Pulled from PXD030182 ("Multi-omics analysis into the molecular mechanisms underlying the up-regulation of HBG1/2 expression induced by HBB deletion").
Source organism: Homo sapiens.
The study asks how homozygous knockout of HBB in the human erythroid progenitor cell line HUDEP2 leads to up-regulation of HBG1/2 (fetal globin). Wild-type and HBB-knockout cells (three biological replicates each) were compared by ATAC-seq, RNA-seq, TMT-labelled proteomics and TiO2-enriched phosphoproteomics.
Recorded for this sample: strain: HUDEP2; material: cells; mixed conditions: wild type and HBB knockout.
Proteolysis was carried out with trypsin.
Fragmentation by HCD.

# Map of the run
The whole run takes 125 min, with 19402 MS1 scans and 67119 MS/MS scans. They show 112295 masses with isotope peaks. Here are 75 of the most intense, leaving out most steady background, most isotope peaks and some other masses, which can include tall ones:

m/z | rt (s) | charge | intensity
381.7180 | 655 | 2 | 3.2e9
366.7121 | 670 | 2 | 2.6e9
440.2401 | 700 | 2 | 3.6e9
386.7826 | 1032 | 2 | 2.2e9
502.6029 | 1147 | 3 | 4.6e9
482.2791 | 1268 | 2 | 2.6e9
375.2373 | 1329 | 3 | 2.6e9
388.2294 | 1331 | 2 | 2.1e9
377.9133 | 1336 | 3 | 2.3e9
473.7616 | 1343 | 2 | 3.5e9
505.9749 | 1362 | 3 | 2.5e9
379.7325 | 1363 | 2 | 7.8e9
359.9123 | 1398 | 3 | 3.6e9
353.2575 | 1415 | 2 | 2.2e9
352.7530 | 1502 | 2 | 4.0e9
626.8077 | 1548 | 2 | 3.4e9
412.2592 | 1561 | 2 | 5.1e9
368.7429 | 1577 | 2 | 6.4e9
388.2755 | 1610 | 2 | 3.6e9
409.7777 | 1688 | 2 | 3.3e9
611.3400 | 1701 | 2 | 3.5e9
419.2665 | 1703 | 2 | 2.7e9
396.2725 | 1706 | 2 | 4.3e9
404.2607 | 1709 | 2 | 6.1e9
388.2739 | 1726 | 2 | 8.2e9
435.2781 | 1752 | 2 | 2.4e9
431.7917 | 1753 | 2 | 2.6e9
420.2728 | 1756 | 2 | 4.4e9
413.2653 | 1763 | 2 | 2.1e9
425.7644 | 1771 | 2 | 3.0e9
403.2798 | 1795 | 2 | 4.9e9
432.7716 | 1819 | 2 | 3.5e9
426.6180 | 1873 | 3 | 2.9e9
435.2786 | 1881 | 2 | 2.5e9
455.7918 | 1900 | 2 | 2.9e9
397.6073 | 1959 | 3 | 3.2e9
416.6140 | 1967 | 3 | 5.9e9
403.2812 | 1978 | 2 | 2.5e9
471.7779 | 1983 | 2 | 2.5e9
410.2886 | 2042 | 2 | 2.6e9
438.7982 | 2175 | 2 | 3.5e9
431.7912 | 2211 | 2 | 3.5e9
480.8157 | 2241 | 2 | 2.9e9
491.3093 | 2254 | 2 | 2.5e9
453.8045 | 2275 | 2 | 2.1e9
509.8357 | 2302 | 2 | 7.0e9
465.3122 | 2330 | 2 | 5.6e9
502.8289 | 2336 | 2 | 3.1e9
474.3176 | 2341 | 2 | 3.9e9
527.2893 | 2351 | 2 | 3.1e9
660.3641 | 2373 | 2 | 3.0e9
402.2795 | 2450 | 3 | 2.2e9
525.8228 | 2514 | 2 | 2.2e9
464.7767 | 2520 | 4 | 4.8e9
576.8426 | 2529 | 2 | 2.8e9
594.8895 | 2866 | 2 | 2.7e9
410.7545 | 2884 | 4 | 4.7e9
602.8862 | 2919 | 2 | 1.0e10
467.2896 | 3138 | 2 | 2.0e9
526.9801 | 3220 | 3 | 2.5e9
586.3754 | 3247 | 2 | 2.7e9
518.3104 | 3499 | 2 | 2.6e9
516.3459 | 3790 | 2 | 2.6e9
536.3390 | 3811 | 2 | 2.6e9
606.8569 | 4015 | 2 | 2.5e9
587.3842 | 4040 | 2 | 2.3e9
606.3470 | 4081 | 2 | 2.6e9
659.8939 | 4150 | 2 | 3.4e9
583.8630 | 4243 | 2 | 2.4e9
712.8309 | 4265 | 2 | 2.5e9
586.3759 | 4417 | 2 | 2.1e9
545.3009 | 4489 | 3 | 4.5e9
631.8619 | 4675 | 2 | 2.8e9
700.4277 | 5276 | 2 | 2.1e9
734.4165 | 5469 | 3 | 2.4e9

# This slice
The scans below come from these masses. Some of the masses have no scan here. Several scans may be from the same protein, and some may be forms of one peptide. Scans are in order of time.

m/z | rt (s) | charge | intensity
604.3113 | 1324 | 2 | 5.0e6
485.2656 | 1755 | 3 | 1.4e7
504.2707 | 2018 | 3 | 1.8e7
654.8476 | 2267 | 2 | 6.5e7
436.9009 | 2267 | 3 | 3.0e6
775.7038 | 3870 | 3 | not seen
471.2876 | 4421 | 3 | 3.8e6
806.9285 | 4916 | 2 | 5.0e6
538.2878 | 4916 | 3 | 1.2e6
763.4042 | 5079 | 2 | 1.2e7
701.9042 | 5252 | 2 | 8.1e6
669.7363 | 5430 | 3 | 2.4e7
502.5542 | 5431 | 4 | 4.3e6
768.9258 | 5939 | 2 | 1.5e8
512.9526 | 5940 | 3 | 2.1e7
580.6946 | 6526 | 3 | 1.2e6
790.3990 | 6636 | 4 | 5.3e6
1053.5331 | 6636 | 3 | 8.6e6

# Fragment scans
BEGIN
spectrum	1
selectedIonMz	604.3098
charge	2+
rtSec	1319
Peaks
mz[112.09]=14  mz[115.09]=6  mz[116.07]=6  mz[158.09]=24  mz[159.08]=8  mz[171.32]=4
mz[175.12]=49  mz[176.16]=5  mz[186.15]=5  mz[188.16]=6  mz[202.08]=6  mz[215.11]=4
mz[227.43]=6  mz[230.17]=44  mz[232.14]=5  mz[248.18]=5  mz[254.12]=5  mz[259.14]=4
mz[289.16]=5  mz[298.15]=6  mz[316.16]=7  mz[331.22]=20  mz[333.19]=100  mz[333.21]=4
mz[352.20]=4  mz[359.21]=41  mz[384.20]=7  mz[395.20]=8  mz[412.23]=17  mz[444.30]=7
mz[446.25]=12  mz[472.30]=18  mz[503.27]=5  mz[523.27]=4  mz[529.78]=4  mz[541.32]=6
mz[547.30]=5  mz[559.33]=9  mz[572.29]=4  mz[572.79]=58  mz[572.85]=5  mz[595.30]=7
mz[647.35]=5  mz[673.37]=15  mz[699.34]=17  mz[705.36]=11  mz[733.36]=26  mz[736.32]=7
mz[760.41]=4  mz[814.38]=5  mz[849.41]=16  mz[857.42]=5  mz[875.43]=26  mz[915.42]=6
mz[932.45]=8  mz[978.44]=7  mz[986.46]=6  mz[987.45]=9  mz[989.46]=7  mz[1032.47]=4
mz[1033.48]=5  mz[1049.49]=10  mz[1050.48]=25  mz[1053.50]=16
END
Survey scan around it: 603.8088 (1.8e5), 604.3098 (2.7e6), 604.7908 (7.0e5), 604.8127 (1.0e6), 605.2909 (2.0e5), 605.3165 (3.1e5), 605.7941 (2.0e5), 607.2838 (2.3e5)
Call: (+229.16)-EISNSDGTR
Probability correct: 99%
Assigned peaks: imm(R-NH3) (112.09); y1-NH3+ (158.09); internal GT (159.08); y1+ (175.12); internal SN (202.08); whole tag (230.17); y2-NH3+ (259.14); y3-NH3+ (316.16); a1+ (331.22); y3+ (333.19); b1+ (359.21); a2+ (444.30); b2+ (472.30); b3-H2O+ (541.32); b3+ (559.33); precursor-H2O++ (595.30); b4+ (673.37); y7+ (736.32); b5+ (760.41); y8+ (849.41); b6-H2O+ (857.42); b6+ (875.43); b7-NH3+ (915.42); b7+ (932.45)

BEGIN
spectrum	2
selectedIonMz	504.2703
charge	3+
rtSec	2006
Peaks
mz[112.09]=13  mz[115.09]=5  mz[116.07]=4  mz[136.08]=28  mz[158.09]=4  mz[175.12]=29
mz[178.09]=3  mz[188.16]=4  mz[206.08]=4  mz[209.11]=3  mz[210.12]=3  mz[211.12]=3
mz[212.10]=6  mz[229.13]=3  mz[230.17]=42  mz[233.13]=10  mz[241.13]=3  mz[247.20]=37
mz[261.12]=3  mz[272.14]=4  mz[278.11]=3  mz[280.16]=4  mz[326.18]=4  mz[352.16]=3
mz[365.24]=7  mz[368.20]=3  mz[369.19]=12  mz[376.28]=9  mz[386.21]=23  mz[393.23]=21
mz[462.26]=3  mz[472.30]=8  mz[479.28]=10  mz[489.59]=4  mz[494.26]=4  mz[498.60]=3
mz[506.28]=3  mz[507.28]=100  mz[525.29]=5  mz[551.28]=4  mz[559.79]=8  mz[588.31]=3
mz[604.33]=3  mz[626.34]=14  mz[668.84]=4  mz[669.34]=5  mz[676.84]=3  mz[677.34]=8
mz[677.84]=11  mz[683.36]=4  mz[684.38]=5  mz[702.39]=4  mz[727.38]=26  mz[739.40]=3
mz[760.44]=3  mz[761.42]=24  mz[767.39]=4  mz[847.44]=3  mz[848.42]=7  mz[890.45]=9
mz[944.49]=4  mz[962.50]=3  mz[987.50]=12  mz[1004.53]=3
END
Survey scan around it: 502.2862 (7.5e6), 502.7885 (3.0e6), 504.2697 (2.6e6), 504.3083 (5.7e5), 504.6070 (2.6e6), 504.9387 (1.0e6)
Call: (+229.16)-YNPYTTRPNR
Probability correct: 99%
Assigned peaks: imm(R-NH3) (112.09); imm(Y) (136.08); y1-NH3+ (158.09); y1+ (175.12); internal NP (212.10); whole tag (230.17); internal PY-CO (233.13); internal PY (261.12); y2-NH3+ (272.14); a1+ (365.24); y3-H2O+ (368.20); y3-NH3+ (369.19); y3+ (386.21); b1+ (393.23); a2+ (479.28); y8-NH3++ (494.26); precursor-NH3+++ (498.60); b2+ (507.28); y4-NH3+ (525.29); y9-NH3++ (551.28); y9++ (559.79); b3+ (604.33); y5-NH3+ (626.34); y6-NH3+ (727.38); a4+ (739.40); b4+ (767.39); y7-NH3+ (890.45); y8-NH3+ (987.50); y8+ (1004.53)

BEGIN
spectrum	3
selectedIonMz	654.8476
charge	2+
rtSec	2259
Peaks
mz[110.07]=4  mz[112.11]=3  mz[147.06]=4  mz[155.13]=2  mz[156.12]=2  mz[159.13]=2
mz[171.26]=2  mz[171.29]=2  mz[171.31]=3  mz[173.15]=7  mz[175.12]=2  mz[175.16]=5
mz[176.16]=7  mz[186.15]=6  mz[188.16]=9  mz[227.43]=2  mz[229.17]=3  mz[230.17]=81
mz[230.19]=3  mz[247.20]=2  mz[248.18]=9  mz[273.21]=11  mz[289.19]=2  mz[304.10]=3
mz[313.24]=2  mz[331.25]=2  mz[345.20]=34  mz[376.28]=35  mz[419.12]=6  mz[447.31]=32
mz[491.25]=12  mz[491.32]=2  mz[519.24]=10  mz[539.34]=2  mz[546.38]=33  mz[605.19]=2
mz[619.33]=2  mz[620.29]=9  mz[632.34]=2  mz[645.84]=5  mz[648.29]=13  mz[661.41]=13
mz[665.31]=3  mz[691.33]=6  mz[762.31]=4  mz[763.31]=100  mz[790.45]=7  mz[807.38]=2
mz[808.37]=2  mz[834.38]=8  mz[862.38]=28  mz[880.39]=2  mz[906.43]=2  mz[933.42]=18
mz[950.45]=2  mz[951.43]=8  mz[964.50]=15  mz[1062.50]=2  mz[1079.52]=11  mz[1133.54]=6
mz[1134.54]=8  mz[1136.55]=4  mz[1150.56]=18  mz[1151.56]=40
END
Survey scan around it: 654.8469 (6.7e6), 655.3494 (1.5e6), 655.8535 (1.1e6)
Call: [+229.1629]-DC[+71.0371]EDVAK[+229.1629]
Probability correct: 90%
Assigned peaks: whole tag (230.17); internal C[+71.0371]E (304.10); b1+ (345.20); y1+ (376.28); internal C[+71.0371]ED (419.12); y2+ (447.31); a2+ (491.25); b2+ (519.24); y3+ (546.38); a3+ (620.29); precursor-H2O++ (645.84); b3+ (648.29); y4+ (661.41); b4+ (763.31); y5+ (790.45); a5+ (834.38); b5+ (862.38); b6+ (933.42); y6+ (964.50)

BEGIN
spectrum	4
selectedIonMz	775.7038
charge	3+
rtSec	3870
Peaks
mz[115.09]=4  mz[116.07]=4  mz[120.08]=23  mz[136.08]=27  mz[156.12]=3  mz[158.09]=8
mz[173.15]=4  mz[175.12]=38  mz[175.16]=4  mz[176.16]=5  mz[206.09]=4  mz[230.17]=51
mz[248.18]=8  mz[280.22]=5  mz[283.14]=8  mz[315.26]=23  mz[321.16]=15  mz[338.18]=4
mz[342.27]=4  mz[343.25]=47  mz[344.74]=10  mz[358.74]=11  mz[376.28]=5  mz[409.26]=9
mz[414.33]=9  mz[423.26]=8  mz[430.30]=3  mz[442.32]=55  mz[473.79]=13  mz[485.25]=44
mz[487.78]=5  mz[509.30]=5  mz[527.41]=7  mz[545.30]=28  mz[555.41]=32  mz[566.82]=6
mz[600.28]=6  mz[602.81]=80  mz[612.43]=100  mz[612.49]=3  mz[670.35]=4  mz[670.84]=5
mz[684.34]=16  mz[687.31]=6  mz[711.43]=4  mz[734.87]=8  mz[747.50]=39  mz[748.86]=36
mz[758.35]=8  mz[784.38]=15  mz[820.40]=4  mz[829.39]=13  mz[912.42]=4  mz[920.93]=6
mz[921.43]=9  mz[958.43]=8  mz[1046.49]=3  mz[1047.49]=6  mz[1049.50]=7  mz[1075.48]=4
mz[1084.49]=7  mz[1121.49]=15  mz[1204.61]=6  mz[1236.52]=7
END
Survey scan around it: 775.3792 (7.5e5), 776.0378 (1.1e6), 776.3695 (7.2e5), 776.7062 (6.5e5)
Call: (+229.16)-K(+229.16)EEEDDYEAASDFYR
Probability correct: 99%
Assigned peaks: imm(F) (120.08); imm(Y) (136.08); y1-NH3+ (158.09); y1+ (175.12); whole tag (230.17); y2-NH3+ (321.16); y2+ (338.18); b2++ (358.74); b3++ (423.26); y3+ (485.25); b4++ (487.78); b5++ (545.30); y4+ (600.28); b6++ (602.81); b7++ (684.34); y5+ (687.31); b8++ (748.86); y6+ (758.35); b9++ (784.38); y7+ (829.39); b12-NH3++ (912.42); b12++ (920.93); b12++ M+1 (921.43); y8+ (958.43); y9+ (1121.49); b6+ (1204.61); y10+ (1236.52)

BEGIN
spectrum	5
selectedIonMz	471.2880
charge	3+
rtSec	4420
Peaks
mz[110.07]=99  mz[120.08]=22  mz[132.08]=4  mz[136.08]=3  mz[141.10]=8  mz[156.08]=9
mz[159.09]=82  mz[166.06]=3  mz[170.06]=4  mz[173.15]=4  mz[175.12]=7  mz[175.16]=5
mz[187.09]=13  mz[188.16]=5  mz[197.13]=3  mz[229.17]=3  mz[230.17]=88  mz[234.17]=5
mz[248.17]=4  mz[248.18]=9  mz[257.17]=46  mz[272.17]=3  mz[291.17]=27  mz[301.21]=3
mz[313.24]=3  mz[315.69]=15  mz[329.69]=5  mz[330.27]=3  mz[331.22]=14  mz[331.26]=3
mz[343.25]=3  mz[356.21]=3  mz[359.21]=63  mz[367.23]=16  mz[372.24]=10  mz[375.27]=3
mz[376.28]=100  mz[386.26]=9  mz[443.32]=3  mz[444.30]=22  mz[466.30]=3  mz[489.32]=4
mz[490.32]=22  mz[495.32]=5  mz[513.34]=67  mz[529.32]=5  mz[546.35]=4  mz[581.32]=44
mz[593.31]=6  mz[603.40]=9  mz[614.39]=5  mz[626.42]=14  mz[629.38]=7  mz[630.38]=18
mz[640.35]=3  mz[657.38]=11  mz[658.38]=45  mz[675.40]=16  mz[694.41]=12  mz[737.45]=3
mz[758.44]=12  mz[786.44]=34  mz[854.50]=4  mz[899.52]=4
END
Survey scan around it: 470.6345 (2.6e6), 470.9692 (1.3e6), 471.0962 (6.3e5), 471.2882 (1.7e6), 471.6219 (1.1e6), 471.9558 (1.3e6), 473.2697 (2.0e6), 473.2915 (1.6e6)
Call: (+229.16)-ELWQIHK(+229.16)
Probability correct: 90%
Assigned peaks: imm(H) (110.07); imm(W) (159.09); whole tag (230.17); y2++ (257.17); a1+ (331.22); b1+ (359.21); y1+ (376.28); a2+ (444.30); y2-H2O+ (495.32); y2+ (513.34); y3+ (626.42); a3+ (630.38); b3+ (658.38); y4-NH3+ (737.45); a4+ (758.44); b4+ (786.44); b5+ (899.52)

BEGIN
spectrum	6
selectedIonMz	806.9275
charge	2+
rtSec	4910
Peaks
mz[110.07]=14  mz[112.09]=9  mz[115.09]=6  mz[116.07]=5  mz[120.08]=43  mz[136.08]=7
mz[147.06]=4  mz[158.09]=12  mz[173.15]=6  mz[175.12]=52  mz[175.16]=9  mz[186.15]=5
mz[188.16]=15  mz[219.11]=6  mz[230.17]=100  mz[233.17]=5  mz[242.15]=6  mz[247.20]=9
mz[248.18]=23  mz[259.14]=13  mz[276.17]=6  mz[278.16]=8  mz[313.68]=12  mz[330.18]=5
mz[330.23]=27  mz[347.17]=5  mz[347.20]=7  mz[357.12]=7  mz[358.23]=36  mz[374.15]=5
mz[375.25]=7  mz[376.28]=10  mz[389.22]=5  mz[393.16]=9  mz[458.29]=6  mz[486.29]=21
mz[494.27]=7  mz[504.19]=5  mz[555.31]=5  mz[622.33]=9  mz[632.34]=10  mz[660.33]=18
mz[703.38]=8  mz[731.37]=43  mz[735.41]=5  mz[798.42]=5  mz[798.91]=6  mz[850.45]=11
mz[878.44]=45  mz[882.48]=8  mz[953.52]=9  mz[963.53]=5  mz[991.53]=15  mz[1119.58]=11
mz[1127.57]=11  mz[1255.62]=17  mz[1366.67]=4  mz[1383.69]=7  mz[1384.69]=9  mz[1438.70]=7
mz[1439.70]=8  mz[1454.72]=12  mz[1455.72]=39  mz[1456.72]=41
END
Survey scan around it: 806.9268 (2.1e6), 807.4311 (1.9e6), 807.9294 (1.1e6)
Call: [+229.1629]-QQC[+71.0371]AFIQFATR
Probability correct: 90%
Assigned peaks: imm(R-NH3) (112.09); imm(F) (120.08); y1-NH3+ (158.09); y1+ (175.12); internal AF (219.11); whole tag (230.17); internal IQ (242.15); y2-NH3+ (259.14); y2+ (276.17); y3-NH3+ (330.18); a1+ (330.23); internal QFA (347.17); y3+ (347.20); b1+ (358.23); internal QC[+71.0371]A (374.15); internal FIQ (389.22); internal C[+71.0371]AF (393.16); a2+ (458.29); b2+ (486.29); y4+ (494.27); y5+ (622.33); a3+ (632.34); b3+ (660.33); a4+ (703.38); b4+ (731.37); y6+ (735.41); precursor-NH3++ (798.42); precursor-NH3++ M+1 (798.91); a5+ (850.45); b5+ (878.44); y7+ (882.48); y8+ (953.52); a6+ (963.53); b6+ (991.53); b7+ (1119.58); y9+ (1127.57); y10+ (1255.62)

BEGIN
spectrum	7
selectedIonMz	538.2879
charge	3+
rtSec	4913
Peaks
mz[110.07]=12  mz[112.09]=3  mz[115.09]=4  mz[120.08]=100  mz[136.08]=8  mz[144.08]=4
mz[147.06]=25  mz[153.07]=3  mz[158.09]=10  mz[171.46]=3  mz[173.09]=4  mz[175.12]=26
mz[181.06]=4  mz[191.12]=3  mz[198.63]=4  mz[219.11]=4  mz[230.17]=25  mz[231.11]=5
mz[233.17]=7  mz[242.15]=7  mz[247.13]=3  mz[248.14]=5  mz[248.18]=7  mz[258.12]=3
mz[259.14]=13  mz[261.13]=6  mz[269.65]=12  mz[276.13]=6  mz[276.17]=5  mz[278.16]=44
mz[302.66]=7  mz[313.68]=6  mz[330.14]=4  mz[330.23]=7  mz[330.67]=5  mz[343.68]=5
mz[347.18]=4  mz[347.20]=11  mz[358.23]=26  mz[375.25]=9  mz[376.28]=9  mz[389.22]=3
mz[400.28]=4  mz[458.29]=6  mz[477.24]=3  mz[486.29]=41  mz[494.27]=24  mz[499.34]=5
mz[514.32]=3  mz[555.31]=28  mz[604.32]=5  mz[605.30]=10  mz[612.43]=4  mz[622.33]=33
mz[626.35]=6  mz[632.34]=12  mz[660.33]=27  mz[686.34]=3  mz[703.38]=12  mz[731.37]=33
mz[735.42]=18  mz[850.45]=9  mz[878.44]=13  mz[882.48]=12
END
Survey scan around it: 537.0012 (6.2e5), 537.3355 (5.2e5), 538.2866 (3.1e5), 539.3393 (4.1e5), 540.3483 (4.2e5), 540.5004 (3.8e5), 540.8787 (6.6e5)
Same neutral mass as scan 6, at another charge and at about the same time. The peaks in common include scan 6's b5+, y1+, y2+, y3+, y4+, y5+, y6+ and y7+.
Call: [+229.1629]-QQC[+71.0371]AFIQFATR
Probability correct: 90%
Assigned peaks: imm(R-NH3) (112.09); imm(F) (120.08); y1-NH3+ (158.09); internal AT (173.09); y1+ (175.12); internal AF-CO (191.12); internal AF (219.11); whole tag (230.17); internal IQ (242.15); internal QF-CO (248.14); y2-NH3+ (259.14); internal QF (276.13); y2+ (276.17); y5-H2O++ (302.66); a1+ (330.23); y3+ (347.20); b1+ (358.23); internal FIQ (389.22); a2+ (458.29); y4-NH3+ (477.24); b2+ (486.29); y4+ (494.27); y5-H2O+ (604.32); y5-NH3+ (605.30); y5+ (622.33); a3+ (632.34); b3+ (660.33); a4+ (703.38); b4+ (731.37); y6+ (735.42); a5+ (850.45); b5+ (878.44); y7+ (882.48)

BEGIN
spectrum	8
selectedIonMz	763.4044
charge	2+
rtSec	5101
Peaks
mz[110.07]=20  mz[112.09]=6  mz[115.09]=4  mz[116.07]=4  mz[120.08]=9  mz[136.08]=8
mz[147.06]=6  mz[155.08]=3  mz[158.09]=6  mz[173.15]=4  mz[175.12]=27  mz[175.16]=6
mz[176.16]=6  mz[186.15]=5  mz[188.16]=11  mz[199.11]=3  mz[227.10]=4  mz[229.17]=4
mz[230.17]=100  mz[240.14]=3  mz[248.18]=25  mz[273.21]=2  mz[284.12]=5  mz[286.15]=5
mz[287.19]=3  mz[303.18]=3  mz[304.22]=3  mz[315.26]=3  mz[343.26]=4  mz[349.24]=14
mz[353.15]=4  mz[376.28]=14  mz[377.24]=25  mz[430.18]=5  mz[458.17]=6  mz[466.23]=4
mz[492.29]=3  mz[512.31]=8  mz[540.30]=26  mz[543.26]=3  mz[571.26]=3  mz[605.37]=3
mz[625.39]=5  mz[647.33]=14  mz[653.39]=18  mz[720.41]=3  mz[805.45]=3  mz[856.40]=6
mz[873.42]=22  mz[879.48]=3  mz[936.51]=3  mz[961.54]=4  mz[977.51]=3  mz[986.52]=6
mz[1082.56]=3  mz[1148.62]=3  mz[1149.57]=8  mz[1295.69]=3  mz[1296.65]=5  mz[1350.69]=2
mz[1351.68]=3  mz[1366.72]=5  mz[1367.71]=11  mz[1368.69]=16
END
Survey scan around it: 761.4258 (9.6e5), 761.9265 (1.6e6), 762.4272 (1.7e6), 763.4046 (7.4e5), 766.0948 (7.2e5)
Call: [+229.1629]-FYIPEGC[+71.0371]IQR
Probability correct: 90%
Assigned peaks: imm(R-NH3) (112.09); imm(F) (120.08); imm(Y) (136.08); y1-NH3+ (158.09); y1+ (175.12); whole tag (230.17); internal PEG (284.12); y2-NH3+ (286.15); y2+ (303.18); a1+ (349.24); b1+ (377.24); internal PEGC[+71.0371] (458.17); a2+ (512.31); b2+ (540.30); internal PEGC[+71.0371]I (571.26); a3+ (625.39); y5+ (647.33); b3+ (653.39); y7-NH3+ (856.40); y7+ (873.42); b5+ (879.48); b6+ (936.51); y8+ (986.52); y9+ (1149.57)

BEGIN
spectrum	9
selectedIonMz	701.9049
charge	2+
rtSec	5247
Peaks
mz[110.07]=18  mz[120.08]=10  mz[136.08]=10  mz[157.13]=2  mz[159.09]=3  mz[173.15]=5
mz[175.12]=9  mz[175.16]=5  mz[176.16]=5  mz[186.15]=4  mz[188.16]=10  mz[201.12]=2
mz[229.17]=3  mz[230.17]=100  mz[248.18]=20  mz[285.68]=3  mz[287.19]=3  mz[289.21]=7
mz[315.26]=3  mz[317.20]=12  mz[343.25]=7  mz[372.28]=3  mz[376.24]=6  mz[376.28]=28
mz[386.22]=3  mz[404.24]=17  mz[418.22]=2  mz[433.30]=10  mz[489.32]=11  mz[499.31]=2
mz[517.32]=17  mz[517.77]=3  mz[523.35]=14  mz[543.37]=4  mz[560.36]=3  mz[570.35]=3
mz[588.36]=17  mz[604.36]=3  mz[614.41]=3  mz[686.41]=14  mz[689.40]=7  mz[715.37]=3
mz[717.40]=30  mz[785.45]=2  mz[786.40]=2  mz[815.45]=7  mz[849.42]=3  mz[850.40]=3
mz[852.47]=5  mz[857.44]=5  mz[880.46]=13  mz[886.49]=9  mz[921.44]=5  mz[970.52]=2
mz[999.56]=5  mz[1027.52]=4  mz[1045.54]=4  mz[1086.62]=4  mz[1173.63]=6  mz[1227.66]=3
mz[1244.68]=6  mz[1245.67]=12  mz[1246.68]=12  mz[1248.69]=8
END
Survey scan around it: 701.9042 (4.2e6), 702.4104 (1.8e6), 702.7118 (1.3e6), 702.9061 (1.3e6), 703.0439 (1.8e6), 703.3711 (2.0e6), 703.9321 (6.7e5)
Call: (+229.16)-SSLAEYFK(+229.16)
Probability correct: 99%
Assigned peaks: imm(F) (120.08); imm(Y) (136.08); internal SL (201.12); whole tag (230.17); a1+ (289.21); b1+ (317.20); a2+ (376.24); y1+ (376.28); b2-H2O+ (386.22); b2+ (404.24); a3+ (489.32); b3-H2O+ (499.31); b3+ (517.32); y2+ (523.35); a4+ (560.36); b4+ (588.36); y3+ (686.41); a5+ (689.40); b5+ (717.40); y4+ (815.45); a6+ (852.47); b6+ (880.46); y5+ (886.49); b7+ (1027.52)

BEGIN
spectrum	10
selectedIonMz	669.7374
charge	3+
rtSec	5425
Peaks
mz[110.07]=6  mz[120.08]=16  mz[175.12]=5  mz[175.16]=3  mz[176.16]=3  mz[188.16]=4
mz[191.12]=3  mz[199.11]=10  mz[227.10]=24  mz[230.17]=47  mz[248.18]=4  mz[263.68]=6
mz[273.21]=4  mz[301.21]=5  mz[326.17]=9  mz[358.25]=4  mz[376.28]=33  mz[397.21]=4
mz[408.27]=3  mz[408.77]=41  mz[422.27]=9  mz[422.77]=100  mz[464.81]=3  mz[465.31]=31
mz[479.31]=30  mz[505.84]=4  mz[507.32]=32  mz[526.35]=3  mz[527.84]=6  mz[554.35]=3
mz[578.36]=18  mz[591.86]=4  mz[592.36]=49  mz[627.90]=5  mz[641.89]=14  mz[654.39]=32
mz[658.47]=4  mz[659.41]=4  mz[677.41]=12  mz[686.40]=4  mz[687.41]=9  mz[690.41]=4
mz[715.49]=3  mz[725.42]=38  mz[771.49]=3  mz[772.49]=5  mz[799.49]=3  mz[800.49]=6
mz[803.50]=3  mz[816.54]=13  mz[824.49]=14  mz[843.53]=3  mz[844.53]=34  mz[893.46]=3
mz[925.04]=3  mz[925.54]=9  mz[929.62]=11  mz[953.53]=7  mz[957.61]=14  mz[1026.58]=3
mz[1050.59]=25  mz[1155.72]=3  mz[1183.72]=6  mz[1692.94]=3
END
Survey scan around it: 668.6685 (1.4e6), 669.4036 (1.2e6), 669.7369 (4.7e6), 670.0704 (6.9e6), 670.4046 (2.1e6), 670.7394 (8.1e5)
Call: (+229.16)-AK(+229.16)GEIPEVAFMK(+229.16)
Probability correct: 99%
Assigned peaks: imm(F) (120.08); internal PE-CO (199.11); internal PE (227.10); whole tag (230.17); a1+ (273.21); b1+ (301.21); internal PEV (326.17); b3++ (358.25); y1+ (376.28); internal GEIP (397.21); b4++ (422.77); b5++ (479.31); y2+ (507.32); b6++ (527.84); b7++ (592.36); b8++ (641.89); y3+ (654.39); b2+ (658.47); b9++ (677.41); b3+ (715.49); y4+ (725.42); a4+ (816.54); y5+ (824.49); b4+ (844.53); a5+ (929.62); y6+ (953.53); b5+ (957.61); y7+ (1050.59); a7+ (1155.72); b7+ (1183.72)

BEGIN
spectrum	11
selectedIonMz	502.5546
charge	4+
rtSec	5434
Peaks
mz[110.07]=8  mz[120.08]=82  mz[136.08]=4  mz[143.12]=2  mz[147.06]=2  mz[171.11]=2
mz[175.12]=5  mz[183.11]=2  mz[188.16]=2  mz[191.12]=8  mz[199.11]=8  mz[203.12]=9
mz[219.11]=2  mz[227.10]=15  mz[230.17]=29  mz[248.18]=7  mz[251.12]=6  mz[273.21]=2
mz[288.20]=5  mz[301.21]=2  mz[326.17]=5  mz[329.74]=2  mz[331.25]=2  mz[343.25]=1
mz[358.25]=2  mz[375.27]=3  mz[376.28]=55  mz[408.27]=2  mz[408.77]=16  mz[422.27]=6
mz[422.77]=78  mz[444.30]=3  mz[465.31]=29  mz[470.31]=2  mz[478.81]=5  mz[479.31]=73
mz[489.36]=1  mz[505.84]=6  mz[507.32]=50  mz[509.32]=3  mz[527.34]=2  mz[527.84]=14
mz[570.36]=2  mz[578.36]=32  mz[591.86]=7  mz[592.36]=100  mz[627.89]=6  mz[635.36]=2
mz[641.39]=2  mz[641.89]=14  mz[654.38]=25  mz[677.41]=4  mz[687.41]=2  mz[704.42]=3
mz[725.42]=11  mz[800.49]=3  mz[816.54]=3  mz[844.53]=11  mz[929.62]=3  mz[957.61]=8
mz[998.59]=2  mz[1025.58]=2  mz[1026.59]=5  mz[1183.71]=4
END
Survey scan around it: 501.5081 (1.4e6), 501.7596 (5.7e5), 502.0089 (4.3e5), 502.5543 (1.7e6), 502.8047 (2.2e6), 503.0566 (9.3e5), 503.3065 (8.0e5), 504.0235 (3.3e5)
The same neutral mass as scan 10, in a different charge state and at about the same time. Shared peaks include scan 10's b7+, b7++, b8++, b9++, y1+, y2+, y3+ and y4+.
Call: (+229.16)-AK(+229.16)GEIPEVAFMK(+229.16)
Probability correct: 99%
Assigned peaks: imm(F) (120.08); internal VA-CO (143.12); internal VA (171.11); internal AF-CO (191.12); internal PE-CO (199.11); internal AF (219.11); internal PE (227.10); whole tag (230.17); a1+ (273.21); b1+ (301.21); internal PEV (326.17); b2++ (329.74); b3++ (358.25); y1+ (376.28); b4++ (422.77); b5-H2O++ (470.31); b5++ (479.31); y2+ (507.32); b6++ (527.84); b7++ (592.36); b8++ (641.89); y3+ (654.38); b9++ (677.41); y4+ (725.42); a4+ (816.54); b4+ (844.53); a5+ (929.62); b5+ (957.61); b7+ (1183.71)

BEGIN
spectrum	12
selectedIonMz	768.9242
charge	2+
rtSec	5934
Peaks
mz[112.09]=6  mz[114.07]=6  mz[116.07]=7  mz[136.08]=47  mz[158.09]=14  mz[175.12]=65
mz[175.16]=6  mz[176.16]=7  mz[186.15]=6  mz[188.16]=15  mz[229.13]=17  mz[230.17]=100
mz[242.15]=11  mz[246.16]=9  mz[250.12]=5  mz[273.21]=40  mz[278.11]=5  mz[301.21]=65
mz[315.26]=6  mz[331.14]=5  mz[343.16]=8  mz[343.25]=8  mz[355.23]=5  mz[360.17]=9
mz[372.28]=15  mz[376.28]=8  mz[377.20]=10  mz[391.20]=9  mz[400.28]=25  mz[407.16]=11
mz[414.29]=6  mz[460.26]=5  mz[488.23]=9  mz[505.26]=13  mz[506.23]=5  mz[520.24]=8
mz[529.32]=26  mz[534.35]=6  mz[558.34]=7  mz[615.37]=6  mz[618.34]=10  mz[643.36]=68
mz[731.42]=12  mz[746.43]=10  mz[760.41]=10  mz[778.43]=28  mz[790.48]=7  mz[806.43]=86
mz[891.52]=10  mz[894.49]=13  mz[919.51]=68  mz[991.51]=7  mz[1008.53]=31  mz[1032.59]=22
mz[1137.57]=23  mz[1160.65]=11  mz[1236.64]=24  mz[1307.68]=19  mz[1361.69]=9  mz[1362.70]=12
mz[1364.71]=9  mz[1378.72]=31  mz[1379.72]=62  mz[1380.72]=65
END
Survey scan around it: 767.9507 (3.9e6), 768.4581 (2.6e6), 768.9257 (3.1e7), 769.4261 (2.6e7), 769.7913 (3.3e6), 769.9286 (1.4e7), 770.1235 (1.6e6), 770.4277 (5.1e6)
Call: (+229.16)-AVENYLIQMAR
Probability correct: 99%
Assigned peaks: imm(R-NH3) (112.09); imm(Y) (136.08); y1-NH3+ (158.09); y1+ (175.12); y2-NH3+ (229.13); whole tag (230.17); internal IQ (242.15); y2+ (246.16); internal NY-CO (250.12); a1+ (273.21); internal NY (278.11); b1+ (301.21); internal QMA (331.14); internal VEN (343.16); internal LIQ (355.23); y3-NH3+ (360.17); a2+ (372.28); y3+ (377.20); internal NYL (391.20); b2+ (400.28); internal ENY (407.16); y4-NH3+ (488.23); y4+ (505.26); internal VENY (506.23); internal ENYL (520.24); b3+ (529.32); a4+ (615.37); y5+ (618.34); b4+ (643.36); y6+ (731.42); precursor-NH3++ (760.41); a5+ (778.43); b5+ (806.43); a6+ (891.52); y7+ (894.49); b6+ (919.51); y8-NH3+ (991.51); y8+ (1008.53); b7+ (1032.59); y9+ (1137.57); b8+ (1160.65); y10+ (1236.64)

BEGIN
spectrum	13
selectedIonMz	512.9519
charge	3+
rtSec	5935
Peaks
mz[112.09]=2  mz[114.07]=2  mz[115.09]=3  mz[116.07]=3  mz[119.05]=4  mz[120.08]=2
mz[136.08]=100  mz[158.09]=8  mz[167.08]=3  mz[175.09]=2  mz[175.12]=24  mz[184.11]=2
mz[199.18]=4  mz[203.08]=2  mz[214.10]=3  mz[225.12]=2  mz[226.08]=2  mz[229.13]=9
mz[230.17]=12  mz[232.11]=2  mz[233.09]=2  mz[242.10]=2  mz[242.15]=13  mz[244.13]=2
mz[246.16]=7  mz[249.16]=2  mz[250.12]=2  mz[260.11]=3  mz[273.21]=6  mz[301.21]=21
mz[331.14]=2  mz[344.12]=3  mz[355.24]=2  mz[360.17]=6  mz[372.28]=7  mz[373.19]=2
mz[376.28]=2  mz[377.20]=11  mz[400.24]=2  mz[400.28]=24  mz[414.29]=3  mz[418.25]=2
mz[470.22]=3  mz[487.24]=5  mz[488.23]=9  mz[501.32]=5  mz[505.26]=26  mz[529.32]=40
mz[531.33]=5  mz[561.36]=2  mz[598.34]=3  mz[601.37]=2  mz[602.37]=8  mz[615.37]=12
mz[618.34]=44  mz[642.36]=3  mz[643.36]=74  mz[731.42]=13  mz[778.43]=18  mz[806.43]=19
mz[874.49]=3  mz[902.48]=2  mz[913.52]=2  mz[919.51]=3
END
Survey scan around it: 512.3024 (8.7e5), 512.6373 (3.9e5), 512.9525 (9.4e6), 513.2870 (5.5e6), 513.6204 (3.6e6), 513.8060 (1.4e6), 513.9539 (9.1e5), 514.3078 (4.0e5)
Same neutral mass as scan 12, in a different charge state and at about the same time. The peaks in common include scan 12's b5+, b6+, y1+, y2+, y3+, y4+, y5+ and y6+.
Call: (+229.16)-AVENYLIQMAR
Probability correct: 99%
Assigned peaks: imm(R-NH3) (112.09); imm(Y) (136.08); y1-NH3+ (158.09); internal MA-CO (175.09); y1+ (175.12); internal MA (203.08); y2-NH3+ (229.13); whole tag (230.17); internal QM-CO (232.11); internal IQ (242.15); y2+ (246.16); internal QM (260.11); a1+ (273.21); b1+ (301.21); internal QMA (331.14); internal LIQ (355.24); y3-NH3+ (360.17); a2+ (372.28); internal IQM (373.19); y3+ (377.20); b2+ (400.28); y4-H2O+ (487.24); y4-NH3+ (488.23); a3+ (501.32); y4+ (505.26); b3+ (529.32); a4+ (615.37); y5+ (618.34); b4+ (643.36); y6+ (731.42); a5+ (778.43); b5+ (806.43); b6-NH3+ (902.48); b6+ (919.51)

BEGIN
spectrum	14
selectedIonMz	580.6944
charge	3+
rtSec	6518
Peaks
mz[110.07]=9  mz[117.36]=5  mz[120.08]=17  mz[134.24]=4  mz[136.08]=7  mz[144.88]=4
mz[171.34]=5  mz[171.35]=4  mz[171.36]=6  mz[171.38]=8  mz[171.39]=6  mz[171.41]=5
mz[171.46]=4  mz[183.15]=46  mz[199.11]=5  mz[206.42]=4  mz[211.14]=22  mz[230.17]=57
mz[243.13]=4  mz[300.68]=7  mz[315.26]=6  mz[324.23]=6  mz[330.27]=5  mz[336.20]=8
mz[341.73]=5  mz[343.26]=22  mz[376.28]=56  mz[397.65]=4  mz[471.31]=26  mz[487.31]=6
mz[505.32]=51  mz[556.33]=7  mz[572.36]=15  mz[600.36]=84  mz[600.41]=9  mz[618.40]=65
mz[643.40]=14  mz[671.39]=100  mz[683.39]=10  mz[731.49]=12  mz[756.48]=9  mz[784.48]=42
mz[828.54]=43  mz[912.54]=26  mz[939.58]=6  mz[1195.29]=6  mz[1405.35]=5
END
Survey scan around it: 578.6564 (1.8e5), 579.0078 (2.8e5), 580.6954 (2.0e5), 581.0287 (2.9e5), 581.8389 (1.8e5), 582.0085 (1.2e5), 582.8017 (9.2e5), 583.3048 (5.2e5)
Call: (+229.16)-LQEALQPILEK(+229.16)
Probability correct: 99%
Assigned peaks: internal PI-CO (183.15); internal PI (211.14); whole tag (230.17); internal LE (243.13); a1+ (315.26); internal PIL (324.23); b1+ (343.26); y1+ (376.28); b2+ (471.31); y2-H2O+ (487.31); y2+ (505.32); a3+ (572.36); b3+ (600.36); y3+ (618.40); a4+ (643.40); b4+ (671.39); y4+ (731.49); a5+ (756.48); b5+ (784.48); y5+ (828.54); b6+ (912.54); y6-NH3+ (939.58)

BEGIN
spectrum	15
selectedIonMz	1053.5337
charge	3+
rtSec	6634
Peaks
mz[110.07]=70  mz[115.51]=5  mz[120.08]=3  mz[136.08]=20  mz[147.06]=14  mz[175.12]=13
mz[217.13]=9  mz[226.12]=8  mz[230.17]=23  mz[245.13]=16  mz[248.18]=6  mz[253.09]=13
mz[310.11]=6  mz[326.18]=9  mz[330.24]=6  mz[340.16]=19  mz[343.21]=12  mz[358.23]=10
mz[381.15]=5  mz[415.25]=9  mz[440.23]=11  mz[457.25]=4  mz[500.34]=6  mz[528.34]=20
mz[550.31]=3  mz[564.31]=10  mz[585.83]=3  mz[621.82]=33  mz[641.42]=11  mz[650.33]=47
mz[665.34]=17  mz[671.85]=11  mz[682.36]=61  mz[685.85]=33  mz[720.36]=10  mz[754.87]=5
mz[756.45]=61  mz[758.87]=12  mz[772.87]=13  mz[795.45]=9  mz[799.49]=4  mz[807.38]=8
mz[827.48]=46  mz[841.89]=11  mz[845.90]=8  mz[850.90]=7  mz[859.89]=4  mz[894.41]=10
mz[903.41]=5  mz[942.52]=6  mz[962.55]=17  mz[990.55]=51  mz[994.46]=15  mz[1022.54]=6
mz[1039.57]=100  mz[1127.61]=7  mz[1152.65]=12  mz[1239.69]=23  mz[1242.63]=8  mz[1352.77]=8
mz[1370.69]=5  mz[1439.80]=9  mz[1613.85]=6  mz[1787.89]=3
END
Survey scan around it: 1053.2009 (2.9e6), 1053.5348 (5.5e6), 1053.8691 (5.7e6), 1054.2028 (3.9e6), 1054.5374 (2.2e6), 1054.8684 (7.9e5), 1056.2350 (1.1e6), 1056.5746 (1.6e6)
Call: [+229.1629]-QGLLDAYHDGAC[+71.0371]C[+71.0371]SLSIPFIPQNPAR with an M+1 precursor
Probability correct: 90%
Assigned peaks: imm(H) (110.07); imm(F) (120.08); imm(Y) (136.08); y1+ (175.12); internal PF-CO (217.13); internal PQ (226.12); whole tag (230.17); internal PF (245.13); internal HD (253.09); internal HDG (310.11); y3-NH3+ (326.18); a1+ (330.24); internal PQN (340.16); y3+ (343.21); b1+ (358.23); internal HDGA (381.15); b2+ (415.25); y4-NH3+ (440.23); y4+ (457.25); a3+ (500.34); b3+ (528.34); b8++ (564.31); b9++ (621.82); b4+ (641.42); b10++ (650.33); y6-NH3+ (665.34); y6+ (682.36); b11++ (685.85); b5+ (756.45); b12++ (772.87); y7+ (795.45); a6+ (799.49); b6+ (827.48); b13-H2O++ (850.90); b13++ (859.89); b14-H2O++ (894.41); b14++ (903.41); y8+ (942.52); a7+ (962.55); b7+ (990.55); b16-H2O++ (994.46); y9-NH3+ (1022.54); y9+ (1039.57); b8+ (1127.61); y10+ (1152.65); y11+ (1239.69); b9+ (1242.63); y12+ (1352.77); b11+ (1370.69); y13+ (1439.80); y14+ (1613.85); y15+ (1787.89)

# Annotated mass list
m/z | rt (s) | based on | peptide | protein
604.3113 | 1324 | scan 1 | (+229.16)-EISNSDGTR | RBM22
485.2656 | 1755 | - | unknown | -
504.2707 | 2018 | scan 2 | (+229.16)-YNPYTTRPNR | NXF1
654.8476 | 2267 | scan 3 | [+229.1629]-DC[+71.0371]EDVAK[+229.1629] | ARMC6
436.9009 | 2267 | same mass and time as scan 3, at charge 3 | [+229.1629]-DC[+71.0371]EDVAK[+229.1629] | ARMC6
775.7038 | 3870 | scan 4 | (+229.16)-K(+229.16)EEEDDYEAASDFYR | RPS6KC1
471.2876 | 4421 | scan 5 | (+229.16)-ELWQIHK(+229.16) | RPS6KC1
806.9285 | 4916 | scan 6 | [+229.1629]-QQC[+71.0371]AFIQFATR | RBM22
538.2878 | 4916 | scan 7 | [+229.1629]-QQC[+71.0371]AFIQFATR | RBM22
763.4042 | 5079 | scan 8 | [+229.1629]-FYIPEGC[+71.0371]IQR | RPS6KC1
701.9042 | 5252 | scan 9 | (+229.16)-SSLAEYFK(+229.16) | NXF1
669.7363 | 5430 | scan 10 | (+229.16)-AK(+229.16)GEIPEVAFMK(+229.16) | NXF1
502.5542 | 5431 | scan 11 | (+229.16)-AK(+229.16)GEIPEVAFMK(+229.16) | NXF1
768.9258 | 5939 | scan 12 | (+229.16)-AVENYLIQMAR | PDCD5
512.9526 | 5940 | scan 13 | (+229.16)-AVENYLIQMAR | PDCD5
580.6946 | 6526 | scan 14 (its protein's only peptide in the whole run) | (+229.16)-LQEALQPILEK(+229.16) | RGS14 (rests on one peptide)
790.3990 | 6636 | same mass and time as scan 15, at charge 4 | [+229.1629]-QGLLDAYHDGAC[+71.0371]C[+71.0371]SLSIPFIPQNPAR with an M+1 precursor | NXF1
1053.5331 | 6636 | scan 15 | [+229.1629]-QGLLDAYHDGAC[+71.0371]C[+71.0371]SLSIPFIPQNPAR with an M+1 precursor | NXF1

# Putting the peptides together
- Scans 1, 6 and 7: 2 peptides of Pre-mRNA-splicing factor RBM22 (RBM22, Q9NW64). These scans cover residues 124-132 and 267-277 of its 420 residues.
- Scans 2, 9, 10, 11 and 15: 4 peptides of Nuclear RNA export factor 1 (NXF1, Q9UBU9). These scans cover residues 72-81, 404-437 and 608-619 of its 619 residues.
- Scans 4, 5 and 8: 3 peptides of Ribosomal protein S6 kinase delta-1 (RPS6KC1, Q96S38). These scans cover residues 63-69, 253-267 and 899-908 of its 1066 residues.